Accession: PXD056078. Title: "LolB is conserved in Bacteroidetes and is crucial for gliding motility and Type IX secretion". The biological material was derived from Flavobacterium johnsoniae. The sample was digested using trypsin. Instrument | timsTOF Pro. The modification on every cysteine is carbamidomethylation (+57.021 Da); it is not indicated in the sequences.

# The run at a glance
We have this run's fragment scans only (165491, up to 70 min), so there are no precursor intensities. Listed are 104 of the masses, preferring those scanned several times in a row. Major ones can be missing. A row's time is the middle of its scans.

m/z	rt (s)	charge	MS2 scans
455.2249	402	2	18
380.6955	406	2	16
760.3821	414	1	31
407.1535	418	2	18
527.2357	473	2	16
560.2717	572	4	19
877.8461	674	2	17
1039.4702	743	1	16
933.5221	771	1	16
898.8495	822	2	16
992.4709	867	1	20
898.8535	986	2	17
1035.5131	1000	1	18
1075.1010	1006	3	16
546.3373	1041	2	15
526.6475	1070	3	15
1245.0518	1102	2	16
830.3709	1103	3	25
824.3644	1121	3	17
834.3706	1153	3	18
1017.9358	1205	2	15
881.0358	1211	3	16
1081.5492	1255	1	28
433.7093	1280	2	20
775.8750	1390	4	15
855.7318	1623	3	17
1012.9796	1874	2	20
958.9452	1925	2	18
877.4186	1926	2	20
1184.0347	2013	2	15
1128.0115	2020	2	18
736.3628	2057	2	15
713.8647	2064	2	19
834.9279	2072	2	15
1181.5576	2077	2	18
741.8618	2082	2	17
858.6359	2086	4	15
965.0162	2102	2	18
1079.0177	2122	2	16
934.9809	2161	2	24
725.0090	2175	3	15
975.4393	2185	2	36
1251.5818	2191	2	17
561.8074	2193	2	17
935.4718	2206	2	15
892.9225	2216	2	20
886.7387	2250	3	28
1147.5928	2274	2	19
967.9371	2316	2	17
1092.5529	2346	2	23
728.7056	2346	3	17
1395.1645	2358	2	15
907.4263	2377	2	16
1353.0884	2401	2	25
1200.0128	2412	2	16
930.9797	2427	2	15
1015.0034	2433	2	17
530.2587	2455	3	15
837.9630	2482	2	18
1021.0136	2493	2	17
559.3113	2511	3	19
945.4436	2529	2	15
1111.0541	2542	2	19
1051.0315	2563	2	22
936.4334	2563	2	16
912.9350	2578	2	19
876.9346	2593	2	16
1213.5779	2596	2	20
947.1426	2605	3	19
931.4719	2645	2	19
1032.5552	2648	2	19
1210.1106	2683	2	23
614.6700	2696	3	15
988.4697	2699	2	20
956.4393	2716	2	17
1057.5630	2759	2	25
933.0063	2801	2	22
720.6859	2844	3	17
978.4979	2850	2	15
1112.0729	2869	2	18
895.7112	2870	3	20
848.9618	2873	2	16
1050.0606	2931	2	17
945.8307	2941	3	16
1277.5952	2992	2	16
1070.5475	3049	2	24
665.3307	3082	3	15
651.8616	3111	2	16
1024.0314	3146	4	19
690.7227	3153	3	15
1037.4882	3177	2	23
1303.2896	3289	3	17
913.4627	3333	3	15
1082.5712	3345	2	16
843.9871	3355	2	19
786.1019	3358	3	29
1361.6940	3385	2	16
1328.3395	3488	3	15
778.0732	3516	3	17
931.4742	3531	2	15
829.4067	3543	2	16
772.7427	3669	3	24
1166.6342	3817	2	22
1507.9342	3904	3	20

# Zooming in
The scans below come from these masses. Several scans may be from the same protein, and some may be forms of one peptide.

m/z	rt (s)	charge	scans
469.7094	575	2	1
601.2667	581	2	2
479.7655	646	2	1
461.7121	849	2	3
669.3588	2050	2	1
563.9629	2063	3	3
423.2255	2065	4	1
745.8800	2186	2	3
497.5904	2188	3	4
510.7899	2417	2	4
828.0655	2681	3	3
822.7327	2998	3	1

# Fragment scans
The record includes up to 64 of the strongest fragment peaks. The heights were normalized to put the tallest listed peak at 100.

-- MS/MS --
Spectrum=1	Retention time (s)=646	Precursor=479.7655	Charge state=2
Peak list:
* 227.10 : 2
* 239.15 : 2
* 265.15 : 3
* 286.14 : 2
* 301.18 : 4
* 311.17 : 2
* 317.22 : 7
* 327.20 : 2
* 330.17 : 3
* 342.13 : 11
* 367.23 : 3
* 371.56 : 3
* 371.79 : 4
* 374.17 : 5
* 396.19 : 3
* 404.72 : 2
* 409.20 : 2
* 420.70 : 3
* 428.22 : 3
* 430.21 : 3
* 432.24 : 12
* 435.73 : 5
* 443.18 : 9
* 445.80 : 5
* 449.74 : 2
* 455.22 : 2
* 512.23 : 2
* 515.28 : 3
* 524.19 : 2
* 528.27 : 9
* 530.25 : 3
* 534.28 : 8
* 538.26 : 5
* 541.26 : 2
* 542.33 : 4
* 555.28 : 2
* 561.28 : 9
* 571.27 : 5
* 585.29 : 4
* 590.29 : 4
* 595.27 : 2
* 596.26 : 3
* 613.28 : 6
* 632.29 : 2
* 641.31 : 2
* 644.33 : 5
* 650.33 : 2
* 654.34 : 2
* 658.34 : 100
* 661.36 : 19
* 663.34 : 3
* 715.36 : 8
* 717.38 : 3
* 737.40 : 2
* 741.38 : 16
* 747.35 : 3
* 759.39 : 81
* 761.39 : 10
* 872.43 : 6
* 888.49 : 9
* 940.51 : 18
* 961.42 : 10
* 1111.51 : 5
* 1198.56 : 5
Call: AKTPEDLGK
Confidence: near certain
Source protein: Cytochrome c (SAMN05444388_108134, A0A1M5RGK7)
Annotated peaks: y6 at 658.34 | y7 at 759.39 | y7-H2O at 741.38 | y4 at 432.24 | internal-PED at 342.13 | internal-TPED at 443.18 | y5 at 561.28 | y3 at 317.22 | y8-NH3 2+ at 435.73 | b3 at 301.18 | internal-PEDLG at 512.23 | y6-NH3 at 641.31

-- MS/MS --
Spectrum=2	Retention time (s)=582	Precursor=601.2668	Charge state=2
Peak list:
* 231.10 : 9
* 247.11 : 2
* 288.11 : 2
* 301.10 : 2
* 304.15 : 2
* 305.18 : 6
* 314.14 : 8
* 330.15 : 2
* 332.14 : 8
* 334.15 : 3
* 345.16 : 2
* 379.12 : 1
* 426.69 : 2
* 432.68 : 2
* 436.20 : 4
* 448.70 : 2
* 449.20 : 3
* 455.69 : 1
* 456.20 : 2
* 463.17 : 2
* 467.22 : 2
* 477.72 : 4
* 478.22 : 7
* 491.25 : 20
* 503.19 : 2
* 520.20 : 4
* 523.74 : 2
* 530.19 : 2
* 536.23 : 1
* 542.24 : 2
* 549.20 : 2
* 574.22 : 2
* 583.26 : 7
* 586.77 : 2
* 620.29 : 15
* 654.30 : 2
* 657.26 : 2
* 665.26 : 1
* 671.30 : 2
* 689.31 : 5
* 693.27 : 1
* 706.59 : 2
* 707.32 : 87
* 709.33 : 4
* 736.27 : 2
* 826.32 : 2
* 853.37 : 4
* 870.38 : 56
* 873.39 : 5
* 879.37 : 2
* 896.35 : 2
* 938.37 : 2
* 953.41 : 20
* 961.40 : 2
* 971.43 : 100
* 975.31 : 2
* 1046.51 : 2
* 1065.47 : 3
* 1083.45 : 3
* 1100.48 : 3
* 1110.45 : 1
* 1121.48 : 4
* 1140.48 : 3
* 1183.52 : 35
Call: TETYSEGESAK
Confidence: near certain
Source protein: Cytochrome c (SAMN05444388_108134, A0A1M5RGK7)
Annotated peaks: y9 at 971.43 | y7 at 707.32 | y8 at 870.38 | y9-H2O at 953.41 | y5 at 491.25 | y6 at 620.29 | b2 at 231.10 | b3 at 332.14 | b3-H2O at 314.14 | y3 at 305.18 | y7-H2O at 689.31 | y10-NH3 at 1083.45 | y10 at 1100.48 | y7-H2O 2+ at 345.16 | a3 at 304.15 | y8-H2O 2+ at 426.69 | b6-H2O at 693.27

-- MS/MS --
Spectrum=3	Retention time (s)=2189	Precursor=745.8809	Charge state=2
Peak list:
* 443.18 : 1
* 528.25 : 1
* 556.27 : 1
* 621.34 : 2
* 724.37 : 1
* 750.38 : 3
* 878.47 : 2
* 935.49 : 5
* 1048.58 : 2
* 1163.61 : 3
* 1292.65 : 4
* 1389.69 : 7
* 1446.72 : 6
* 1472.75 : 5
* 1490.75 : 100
Call: TPEDLGKELFEGR
Confidence: near certain
Source protein: Cytochrome c (SAMN05444388_108134, A0A1M5RGK7)
Annotated peaks: prec at 1490.75 | y12 at 1389.69 | y8 at 935.49 | y11 at 1292.65 | y6 at 750.38 | y10 at 1163.61 | y9 at 1048.58 | y7 at 878.47 | y5 at 621.34 | b4 at 443.18 | b5 at 556.27

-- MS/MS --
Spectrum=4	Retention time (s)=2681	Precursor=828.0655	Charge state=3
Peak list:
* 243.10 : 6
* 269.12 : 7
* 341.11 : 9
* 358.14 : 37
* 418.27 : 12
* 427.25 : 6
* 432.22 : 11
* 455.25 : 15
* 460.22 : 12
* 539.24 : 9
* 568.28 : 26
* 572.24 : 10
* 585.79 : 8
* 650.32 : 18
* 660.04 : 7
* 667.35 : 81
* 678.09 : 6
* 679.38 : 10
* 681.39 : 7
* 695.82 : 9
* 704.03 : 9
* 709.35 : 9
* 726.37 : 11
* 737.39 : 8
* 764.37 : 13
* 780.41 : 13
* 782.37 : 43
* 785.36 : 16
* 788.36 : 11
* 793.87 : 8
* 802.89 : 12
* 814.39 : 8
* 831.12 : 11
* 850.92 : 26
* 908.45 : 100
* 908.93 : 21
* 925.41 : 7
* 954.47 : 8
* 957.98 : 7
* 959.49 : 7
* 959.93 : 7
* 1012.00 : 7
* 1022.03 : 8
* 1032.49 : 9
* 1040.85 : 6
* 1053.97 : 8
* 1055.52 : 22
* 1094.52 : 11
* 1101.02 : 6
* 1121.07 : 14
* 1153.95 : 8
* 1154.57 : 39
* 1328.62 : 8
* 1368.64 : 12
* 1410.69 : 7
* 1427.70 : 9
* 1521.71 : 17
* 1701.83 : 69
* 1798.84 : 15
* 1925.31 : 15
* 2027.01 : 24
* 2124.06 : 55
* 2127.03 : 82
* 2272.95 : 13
Call: GNADPIVDPSQFSVM[Oxidation]QTNFGITK
Confidence: very likely
Source protein: Cytochrome c (SAMN05444388_108134, A0A1M5RGK7)
Annotated peaks: y16 2+ at 908.45 | b7 at 667.35 | b8 at 782.37 | b4 at 358.14 | b6 at 568.28 | y15 2+ at 850.92 | y9 at 1055.52 | b7-NH3 at 650.32 | y16-NH3 at 1798.84 | b8-H2O at 764.37 | y4 at 418.27 | b11 at 1094.52 | y6 at 679.38 | b14 at 1427.70 | b4-NH3 at 341.11 | y14-NH3 2+ at 793.87 | b13 at 1328.62 | b14-NH3 at 1410.69 | y17 2+ at 957.98

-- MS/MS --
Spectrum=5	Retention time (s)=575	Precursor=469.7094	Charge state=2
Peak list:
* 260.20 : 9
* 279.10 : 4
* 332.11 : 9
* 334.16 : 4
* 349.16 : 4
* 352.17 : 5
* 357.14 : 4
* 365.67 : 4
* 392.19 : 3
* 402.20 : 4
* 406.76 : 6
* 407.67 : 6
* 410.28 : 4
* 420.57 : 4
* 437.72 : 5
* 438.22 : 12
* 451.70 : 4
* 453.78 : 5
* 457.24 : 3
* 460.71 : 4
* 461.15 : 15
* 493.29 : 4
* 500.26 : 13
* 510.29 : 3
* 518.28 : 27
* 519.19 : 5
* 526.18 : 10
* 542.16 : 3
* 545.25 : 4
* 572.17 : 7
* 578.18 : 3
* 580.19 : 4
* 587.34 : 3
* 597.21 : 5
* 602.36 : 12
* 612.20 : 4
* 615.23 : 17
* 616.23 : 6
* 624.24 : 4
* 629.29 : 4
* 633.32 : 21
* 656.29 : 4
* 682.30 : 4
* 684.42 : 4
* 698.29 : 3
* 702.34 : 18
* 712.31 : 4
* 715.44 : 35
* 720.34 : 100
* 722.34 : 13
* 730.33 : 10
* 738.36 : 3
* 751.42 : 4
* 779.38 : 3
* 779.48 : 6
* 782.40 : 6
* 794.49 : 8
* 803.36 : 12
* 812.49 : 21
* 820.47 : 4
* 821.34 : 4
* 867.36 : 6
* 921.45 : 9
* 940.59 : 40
Call: AM[Oxidation]SDEELK
Confidence: near certain
Source protein: Cytochrome c (SAMN05444388_108134, A0A1M5RGK7)
Annotated peaks: y6 at 720.34 | y4 at 518.28 | y5 at 633.32 | y6-H2O at 702.34 | internal-SDEE at 461.15 | y4-H2O at 500.26 | y2 at 260.20 | internal-SDE at 332.11 | y7 at 867.36 | prec-H2O 2+ at 460.71 | b4-CH4SO at 357.14

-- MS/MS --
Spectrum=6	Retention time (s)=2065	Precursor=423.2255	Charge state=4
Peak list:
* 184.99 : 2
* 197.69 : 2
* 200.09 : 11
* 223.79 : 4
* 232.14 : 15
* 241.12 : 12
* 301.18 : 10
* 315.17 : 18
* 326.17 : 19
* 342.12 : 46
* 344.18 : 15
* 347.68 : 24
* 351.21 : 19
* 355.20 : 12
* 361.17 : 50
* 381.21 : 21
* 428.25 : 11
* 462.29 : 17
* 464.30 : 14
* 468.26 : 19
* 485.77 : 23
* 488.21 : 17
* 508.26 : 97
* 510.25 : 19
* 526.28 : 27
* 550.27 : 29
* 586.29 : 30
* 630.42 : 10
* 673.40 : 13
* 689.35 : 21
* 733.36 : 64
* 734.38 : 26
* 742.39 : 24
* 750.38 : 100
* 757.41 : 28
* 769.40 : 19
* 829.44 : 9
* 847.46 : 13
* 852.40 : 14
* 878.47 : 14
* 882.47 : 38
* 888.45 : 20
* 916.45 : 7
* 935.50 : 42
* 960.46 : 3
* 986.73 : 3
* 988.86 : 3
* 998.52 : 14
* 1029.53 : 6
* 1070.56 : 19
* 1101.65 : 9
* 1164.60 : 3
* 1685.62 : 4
Compared with scan 3, the neutral mass is about 199.13 Da heavier. The peaks in common include scan 3's y6, y7 and y8.
Call: AKTPEDLGKELFEGR
Confidence: very likely
Source protein: Cytochrome c (SAMN05444388_108134, A0A1M5RGK7)
Annotated peaks: y6 at 750.38 | y4 at 508.26 | y6-NH3 at 733.36 | y8 at 935.50 | b10-H2O 2+ at 526.28 | b4-NH3 at 381.21 | y8 2+ at 468.26 | b5-NH3 at 510.25 | internal-GKE at 315.17 | y2 at 232.14 | y7 at 878.47 | internal-LGKE at 428.25 | b3 at 301.18

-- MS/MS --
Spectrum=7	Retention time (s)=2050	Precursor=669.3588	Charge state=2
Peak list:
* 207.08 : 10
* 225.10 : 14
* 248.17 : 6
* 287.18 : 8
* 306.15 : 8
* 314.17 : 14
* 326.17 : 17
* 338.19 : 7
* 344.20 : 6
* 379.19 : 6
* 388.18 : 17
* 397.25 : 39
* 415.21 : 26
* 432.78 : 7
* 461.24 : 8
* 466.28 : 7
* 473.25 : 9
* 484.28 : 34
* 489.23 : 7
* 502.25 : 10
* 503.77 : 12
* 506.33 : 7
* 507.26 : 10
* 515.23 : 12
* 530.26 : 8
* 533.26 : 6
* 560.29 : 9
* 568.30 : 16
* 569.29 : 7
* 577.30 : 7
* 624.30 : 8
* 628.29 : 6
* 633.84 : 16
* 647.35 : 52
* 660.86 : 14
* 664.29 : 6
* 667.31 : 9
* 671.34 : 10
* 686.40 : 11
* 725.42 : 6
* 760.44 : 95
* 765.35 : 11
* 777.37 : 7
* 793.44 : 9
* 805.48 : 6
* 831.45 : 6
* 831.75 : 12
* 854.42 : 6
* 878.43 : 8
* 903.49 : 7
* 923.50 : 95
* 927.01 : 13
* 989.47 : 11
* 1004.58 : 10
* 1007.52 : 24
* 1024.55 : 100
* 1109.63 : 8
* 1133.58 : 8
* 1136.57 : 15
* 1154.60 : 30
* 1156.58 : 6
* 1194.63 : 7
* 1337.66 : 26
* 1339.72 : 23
Call: AIETYIYSHLK
Confidence: near certain
Source protein: Cytochrome c (SAMN05444388_108134, A0A1M5RGK7)
Annotated peaks: y8 at 1024.55 | y6 at 760.44 | y7 at 923.50 | y5 at 647.35 | y3 at 397.25 | y4 at 484.28 | b4 at 415.21 | y8-NH3 at 1007.52 | y9-H2O 2+ at 568.30 | y10 2+ at 633.84 | y9-NH3 at 1136.57 | b3 at 314.17 | prec-NH3 2+ at 660.86 | internal-SH at 225.10 | y8-H2O 2+ at 503.77 | y4-H2O at 466.28 | y9 2+ at 577.30 | b7 at 854.42

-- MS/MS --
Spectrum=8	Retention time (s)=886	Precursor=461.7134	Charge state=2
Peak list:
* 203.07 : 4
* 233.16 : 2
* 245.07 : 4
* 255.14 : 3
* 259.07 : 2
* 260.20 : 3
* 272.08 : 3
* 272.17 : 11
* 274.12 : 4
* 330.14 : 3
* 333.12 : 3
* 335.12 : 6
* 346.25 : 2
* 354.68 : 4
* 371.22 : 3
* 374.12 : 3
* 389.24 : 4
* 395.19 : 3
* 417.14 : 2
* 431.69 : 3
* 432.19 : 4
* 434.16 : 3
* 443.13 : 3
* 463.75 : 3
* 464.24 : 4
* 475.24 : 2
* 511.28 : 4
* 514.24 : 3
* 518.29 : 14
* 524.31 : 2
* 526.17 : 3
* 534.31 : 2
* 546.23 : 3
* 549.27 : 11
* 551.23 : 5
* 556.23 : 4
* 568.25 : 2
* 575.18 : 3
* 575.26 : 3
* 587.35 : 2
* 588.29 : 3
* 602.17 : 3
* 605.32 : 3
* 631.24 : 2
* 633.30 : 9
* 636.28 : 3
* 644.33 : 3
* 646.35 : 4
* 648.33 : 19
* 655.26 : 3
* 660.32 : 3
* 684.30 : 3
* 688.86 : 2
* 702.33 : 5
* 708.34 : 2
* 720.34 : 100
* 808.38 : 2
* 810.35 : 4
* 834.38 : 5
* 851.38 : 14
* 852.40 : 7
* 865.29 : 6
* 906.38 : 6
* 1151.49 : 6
Against scan 5, this peptide measures about 15.99 Da lighter. Shared peaks include that scan's y2, y4, y5 and y6. Shifted by that mass: that scan's y7 to 851.38.
Call: AMSDEELK
Confidence: near certain
Source protein: Cytochrome c (SAMN05444388_108134, A0A1M5RGK7)
Annotated peaks: y6 at 720.34 | y7 at 851.38 | y4 at 518.29 | y5 at 633.30 | y6-H2O at 702.33 | y3 at 389.24 | internal-SD at 203.07 | y2 at 260.20 | internal-DEE at 374.12

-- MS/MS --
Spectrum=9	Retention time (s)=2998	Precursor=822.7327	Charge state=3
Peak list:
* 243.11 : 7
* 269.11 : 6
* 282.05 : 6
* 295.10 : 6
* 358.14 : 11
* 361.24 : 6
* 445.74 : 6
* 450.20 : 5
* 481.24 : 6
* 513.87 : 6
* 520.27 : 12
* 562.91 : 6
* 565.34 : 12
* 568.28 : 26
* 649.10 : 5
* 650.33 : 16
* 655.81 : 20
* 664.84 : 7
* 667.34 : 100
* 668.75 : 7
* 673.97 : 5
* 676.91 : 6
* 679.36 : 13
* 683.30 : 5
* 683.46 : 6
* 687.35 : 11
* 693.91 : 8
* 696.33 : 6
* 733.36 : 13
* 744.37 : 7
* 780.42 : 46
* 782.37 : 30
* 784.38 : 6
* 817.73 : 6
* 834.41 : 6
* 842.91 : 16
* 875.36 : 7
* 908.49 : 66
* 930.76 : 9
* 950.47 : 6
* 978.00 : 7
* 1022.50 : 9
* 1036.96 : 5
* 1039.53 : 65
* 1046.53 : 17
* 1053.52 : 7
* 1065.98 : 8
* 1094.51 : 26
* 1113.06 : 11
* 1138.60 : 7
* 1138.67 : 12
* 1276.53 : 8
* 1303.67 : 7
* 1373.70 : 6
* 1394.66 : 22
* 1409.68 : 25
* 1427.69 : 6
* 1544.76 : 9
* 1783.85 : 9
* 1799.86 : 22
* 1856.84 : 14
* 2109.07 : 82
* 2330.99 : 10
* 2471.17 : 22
Relative to scan 4, this peptide measures about 16.00 Da lighter. Shared peaks include that scan's b4, b6, b7, b8, b11 and b14. Shifted by that mass, divided by the ion's charge: scan 4's y9 to 1039.53, y15 2+ to 842.91.
Call: GNADPIVDPSQFSVMQTNFGITK
Confidence: near certain
Source protein: Cytochrome c (SAMN05444388_108134, A0A1M5RGK7)
Annotated peaks: b7 at 667.34 | y19 at 2109.07 | y8 at 908.49 | y9 at 1039.53 | y7 at 780.42 | b8 at 782.37 | b11 at 1094.51 | b6 at 568.28 | b14-H2O at 1409.68 | y16 at 1799.86 | y19-NH3 2+ at 1046.53 | y15 2+ at 842.91 | y9 2+ at 520.27 | y5 at 565.34 | b4 at 358.14 | y9-NH3 at 1022.50 | y10 at 1138.60 | b3 at 243.11 | y3 at 361.24 | b14 at 1427.69 | y15-NH3 2+ at 834.41 | y8-H2O 2+ at 445.74 | internal-SQFS at 450.20

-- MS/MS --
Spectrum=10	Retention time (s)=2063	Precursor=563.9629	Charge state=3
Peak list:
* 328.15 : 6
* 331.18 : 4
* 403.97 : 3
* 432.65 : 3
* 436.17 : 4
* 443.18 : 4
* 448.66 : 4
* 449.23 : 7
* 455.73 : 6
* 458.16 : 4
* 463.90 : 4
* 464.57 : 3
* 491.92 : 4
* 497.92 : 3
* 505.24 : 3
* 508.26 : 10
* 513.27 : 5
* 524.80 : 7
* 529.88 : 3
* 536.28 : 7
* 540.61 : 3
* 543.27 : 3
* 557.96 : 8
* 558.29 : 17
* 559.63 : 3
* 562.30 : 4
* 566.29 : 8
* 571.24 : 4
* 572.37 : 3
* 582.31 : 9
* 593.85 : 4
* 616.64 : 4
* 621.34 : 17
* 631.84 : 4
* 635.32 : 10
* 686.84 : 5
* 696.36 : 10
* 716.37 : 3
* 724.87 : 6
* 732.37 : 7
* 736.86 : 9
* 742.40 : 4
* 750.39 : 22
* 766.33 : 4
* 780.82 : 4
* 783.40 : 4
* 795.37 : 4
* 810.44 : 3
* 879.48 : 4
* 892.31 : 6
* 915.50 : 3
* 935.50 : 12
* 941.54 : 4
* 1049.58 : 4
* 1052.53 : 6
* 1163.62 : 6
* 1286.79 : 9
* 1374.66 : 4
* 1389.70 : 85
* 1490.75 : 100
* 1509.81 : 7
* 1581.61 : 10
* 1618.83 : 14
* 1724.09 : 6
The same neutral mass as scan 6, at another charge and at about the same time. Recurring here: scan 6's y4, y6 and y8.
Call: AKTPEDLGKELFEGR
Confidence: near certain
Source protein: Cytochrome c (SAMN05444388_108134, A0A1M5RGK7)
Annotated peaks: y13 at 1490.75 | y12 at 1389.70 | y6 at 750.39 | prec-NH3 3+ at 558.29 | y5 at 621.34 | y14 at 1618.83 | y8 at 935.50 | y4 at 508.26 | y13-H2O 2+ at 736.86 | y10 2+ at 582.31 | prec-H2O 3+ at 557.96 | y6-H2O at 732.37 | y9 2+ at 524.80 | b10-NH3 at 1052.53 | y10 at 1163.62 | y12-NH3 2+ at 686.84 | internal-TPED at 443.18 | y12 3+ at 463.90

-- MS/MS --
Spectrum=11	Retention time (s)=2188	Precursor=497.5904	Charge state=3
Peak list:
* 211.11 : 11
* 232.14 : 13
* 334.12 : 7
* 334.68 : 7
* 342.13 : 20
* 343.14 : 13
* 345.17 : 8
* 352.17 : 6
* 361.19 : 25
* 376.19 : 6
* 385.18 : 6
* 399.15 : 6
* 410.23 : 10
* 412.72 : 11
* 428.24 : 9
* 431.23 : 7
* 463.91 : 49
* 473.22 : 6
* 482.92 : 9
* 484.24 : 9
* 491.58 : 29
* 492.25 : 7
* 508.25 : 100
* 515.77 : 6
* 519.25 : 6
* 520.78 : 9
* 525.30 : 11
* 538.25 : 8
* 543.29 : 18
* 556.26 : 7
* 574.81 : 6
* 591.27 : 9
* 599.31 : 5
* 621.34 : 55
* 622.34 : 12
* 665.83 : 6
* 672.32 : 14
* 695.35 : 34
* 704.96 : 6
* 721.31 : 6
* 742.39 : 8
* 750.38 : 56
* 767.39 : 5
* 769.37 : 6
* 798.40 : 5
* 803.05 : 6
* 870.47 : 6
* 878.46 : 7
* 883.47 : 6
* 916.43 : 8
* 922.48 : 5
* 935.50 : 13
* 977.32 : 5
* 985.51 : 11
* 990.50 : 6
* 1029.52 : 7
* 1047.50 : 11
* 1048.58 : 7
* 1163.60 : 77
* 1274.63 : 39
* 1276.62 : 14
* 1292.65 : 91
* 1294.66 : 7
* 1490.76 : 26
Same neutral mass as scan 3, at another charge and at about the same time. The peaks in common include that scan's b5, y5, y6, y7, y8, y9, y10 and y11.
Call: TPEDLGKELFEGR
Confidence: near certain
Source protein: Cytochrome c (SAMN05444388_108134, A0A1M5RGK7)
Annotated peaks: y4 at 508.25 | y11 at 1292.65 | y10 at 1163.60 | y6 at 750.38 | y5 at 621.34 | y12 3+ at 463.91 | y11-H2O at 1274.63 | y12 2+ at 695.35 | prec-H2O 3+ at 491.58 | y3 at 361.19 | internal-PED at 342.13 | y8 at 935.50 | y2 at 232.14 | b5-H2O at 538.25 | y7-NH3 2+ at 431.23 | y9 at 1048.58 | b9 2+ at 492.25 | b5 at 556.26 | y7 at 878.46 | internal-ELFE at 519.25

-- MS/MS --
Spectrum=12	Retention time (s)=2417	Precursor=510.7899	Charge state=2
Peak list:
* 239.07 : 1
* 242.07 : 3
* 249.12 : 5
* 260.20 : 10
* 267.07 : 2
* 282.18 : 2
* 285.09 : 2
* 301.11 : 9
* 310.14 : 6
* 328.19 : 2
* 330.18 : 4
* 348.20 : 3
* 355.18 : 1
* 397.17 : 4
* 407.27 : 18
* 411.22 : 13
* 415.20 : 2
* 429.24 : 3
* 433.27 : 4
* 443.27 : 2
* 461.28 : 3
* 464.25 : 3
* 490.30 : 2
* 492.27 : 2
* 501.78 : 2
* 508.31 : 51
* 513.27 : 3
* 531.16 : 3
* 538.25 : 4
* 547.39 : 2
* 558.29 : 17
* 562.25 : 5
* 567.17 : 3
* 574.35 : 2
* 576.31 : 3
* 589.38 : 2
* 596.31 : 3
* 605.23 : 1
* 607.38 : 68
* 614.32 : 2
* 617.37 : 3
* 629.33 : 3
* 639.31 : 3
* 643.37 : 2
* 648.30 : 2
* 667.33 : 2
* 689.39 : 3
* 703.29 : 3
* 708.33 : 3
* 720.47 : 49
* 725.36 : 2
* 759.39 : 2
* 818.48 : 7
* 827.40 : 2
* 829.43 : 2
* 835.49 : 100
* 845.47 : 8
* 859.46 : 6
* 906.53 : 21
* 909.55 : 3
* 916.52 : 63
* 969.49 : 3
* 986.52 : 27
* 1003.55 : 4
Call: NADIVTFLK
Confidence: near certain
Source protein: Cytochrome c (SAMN05444388_108134, A0A1M5RGK7)
Annotated peaks: y7 at 835.49 | y5 at 607.38 | y4 at 508.31 | y6 at 720.47 | y8 at 906.53 | y3 at 407.27 | y2 at 260.20 | b3 at 301.11 | internal-TF at 249.12 | b4-NH3 at 397.17 | internal-DIVT at 429.24 | internal-IVTF at 461.28 | b5 at 513.27 | b6-H2O at 596.31 | y5-H2O at 589.38 | y4-H2O at 490.30 | internal-DIV at 328.19 | prec-H2O 2+ at 501.78 | b6 at 614.32

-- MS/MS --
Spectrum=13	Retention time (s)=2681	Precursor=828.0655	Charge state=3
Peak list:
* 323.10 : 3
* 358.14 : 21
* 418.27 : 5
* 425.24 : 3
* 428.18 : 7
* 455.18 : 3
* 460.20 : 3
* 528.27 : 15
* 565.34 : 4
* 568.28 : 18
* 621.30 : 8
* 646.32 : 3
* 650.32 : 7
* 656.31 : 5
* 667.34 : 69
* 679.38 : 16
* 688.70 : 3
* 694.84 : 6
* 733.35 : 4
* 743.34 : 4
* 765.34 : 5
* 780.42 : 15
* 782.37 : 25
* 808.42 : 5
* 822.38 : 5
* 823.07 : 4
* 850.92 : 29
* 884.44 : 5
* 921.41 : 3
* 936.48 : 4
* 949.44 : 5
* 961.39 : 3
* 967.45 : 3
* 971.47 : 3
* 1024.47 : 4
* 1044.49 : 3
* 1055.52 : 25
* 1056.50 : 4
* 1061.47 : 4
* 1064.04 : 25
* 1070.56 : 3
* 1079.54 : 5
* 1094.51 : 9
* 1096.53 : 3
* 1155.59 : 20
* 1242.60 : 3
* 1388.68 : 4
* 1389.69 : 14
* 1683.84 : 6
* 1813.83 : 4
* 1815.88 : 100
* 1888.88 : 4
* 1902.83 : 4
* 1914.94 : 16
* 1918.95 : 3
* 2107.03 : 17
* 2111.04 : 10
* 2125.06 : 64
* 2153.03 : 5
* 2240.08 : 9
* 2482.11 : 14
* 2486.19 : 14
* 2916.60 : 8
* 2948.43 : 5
The same precursor as scan 4 and at about the same time. Shared peaks include scan 4's b4, b7, b8, b11, y4, y6, y9 and y15 2+.
Call: GNADPIVDPSQFSVM[Oxidation]QTNFGITK
Confidence: near certain
Source protein: Cytochrome c (SAMN05444388_108134, A0A1M5RGK7)
Annotated peaks: y16 at 1815.88 | b7 at 667.34 | y19 at 2125.06 | y15 2+ at 850.92 | b8 at 782.37 | y9 at 1055.52 | b4 at 358.14 | y19-H2O at 2107.03 | y6 at 679.38 | y17 at 1914.94 | y9 2+ at 528.27 | y7 at 780.42 | y20 at 2240.08 | b11 at 1094.51 | b7-NH3 at 650.32 | internal-DPSQ at 428.18 | y12 2+ at 694.84 | b8-NH3 at 765.34 | prec-NH3 3+ at 822.38 | y4 at 418.27 | b10-NH3 at 949.44 | y5 at 565.34 | y12 at 1388.68 | internal-PSQFSV at 646.32 | b5 at 455.18 | internal-DPIV at 425.24

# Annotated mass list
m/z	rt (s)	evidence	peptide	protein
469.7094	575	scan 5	AM[Oxidation]SDEELK	Cytochrome c (A0A1M5RGK7)
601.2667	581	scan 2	TETYSEGESAK	Cytochrome c (A0A1M5RGK7)
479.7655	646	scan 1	AKTPEDLGK	Cytochrome c (A0A1M5RGK7)
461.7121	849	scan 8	AMSDEELK	Cytochrome c (A0A1M5RGK7)
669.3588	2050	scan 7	AIETYIYSHLK	Cytochrome c (A0A1M5RGK7)
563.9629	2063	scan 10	AKTPEDLGKELFEGR	Cytochrome c (A0A1M5RGK7)
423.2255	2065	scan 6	AKTPEDLGKELFEGR	Cytochrome c (A0A1M5RGK7)
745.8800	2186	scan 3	TPEDLGKELFEGR	Cytochrome c (A0A1M5RGK7)
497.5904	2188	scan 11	TPEDLGKELFEGR	Cytochrome c (A0A1M5RGK7)
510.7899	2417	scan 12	NADIVTFLK	Cytochrome c (A0A1M5RGK7)
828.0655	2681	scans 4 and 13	GNADPIVDPSQFSVM[Oxidation]QTNFGITK	Cytochrome c (A0A1M5RGK7)
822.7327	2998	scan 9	GNADPIVDPSQFSVMQTNFGITK	Cytochrome c (A0A1M5RGK7)

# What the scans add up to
- Scans 1, 2, 3, 4, 5, 6, 7, 8, 9, 10, 11, 12 and 13: 8 peptides of Cytochrome c (SAMN05444388_108134, A0A1M5RGK7). These scans cover residues 28-53 and 82-132 of its 132 residues.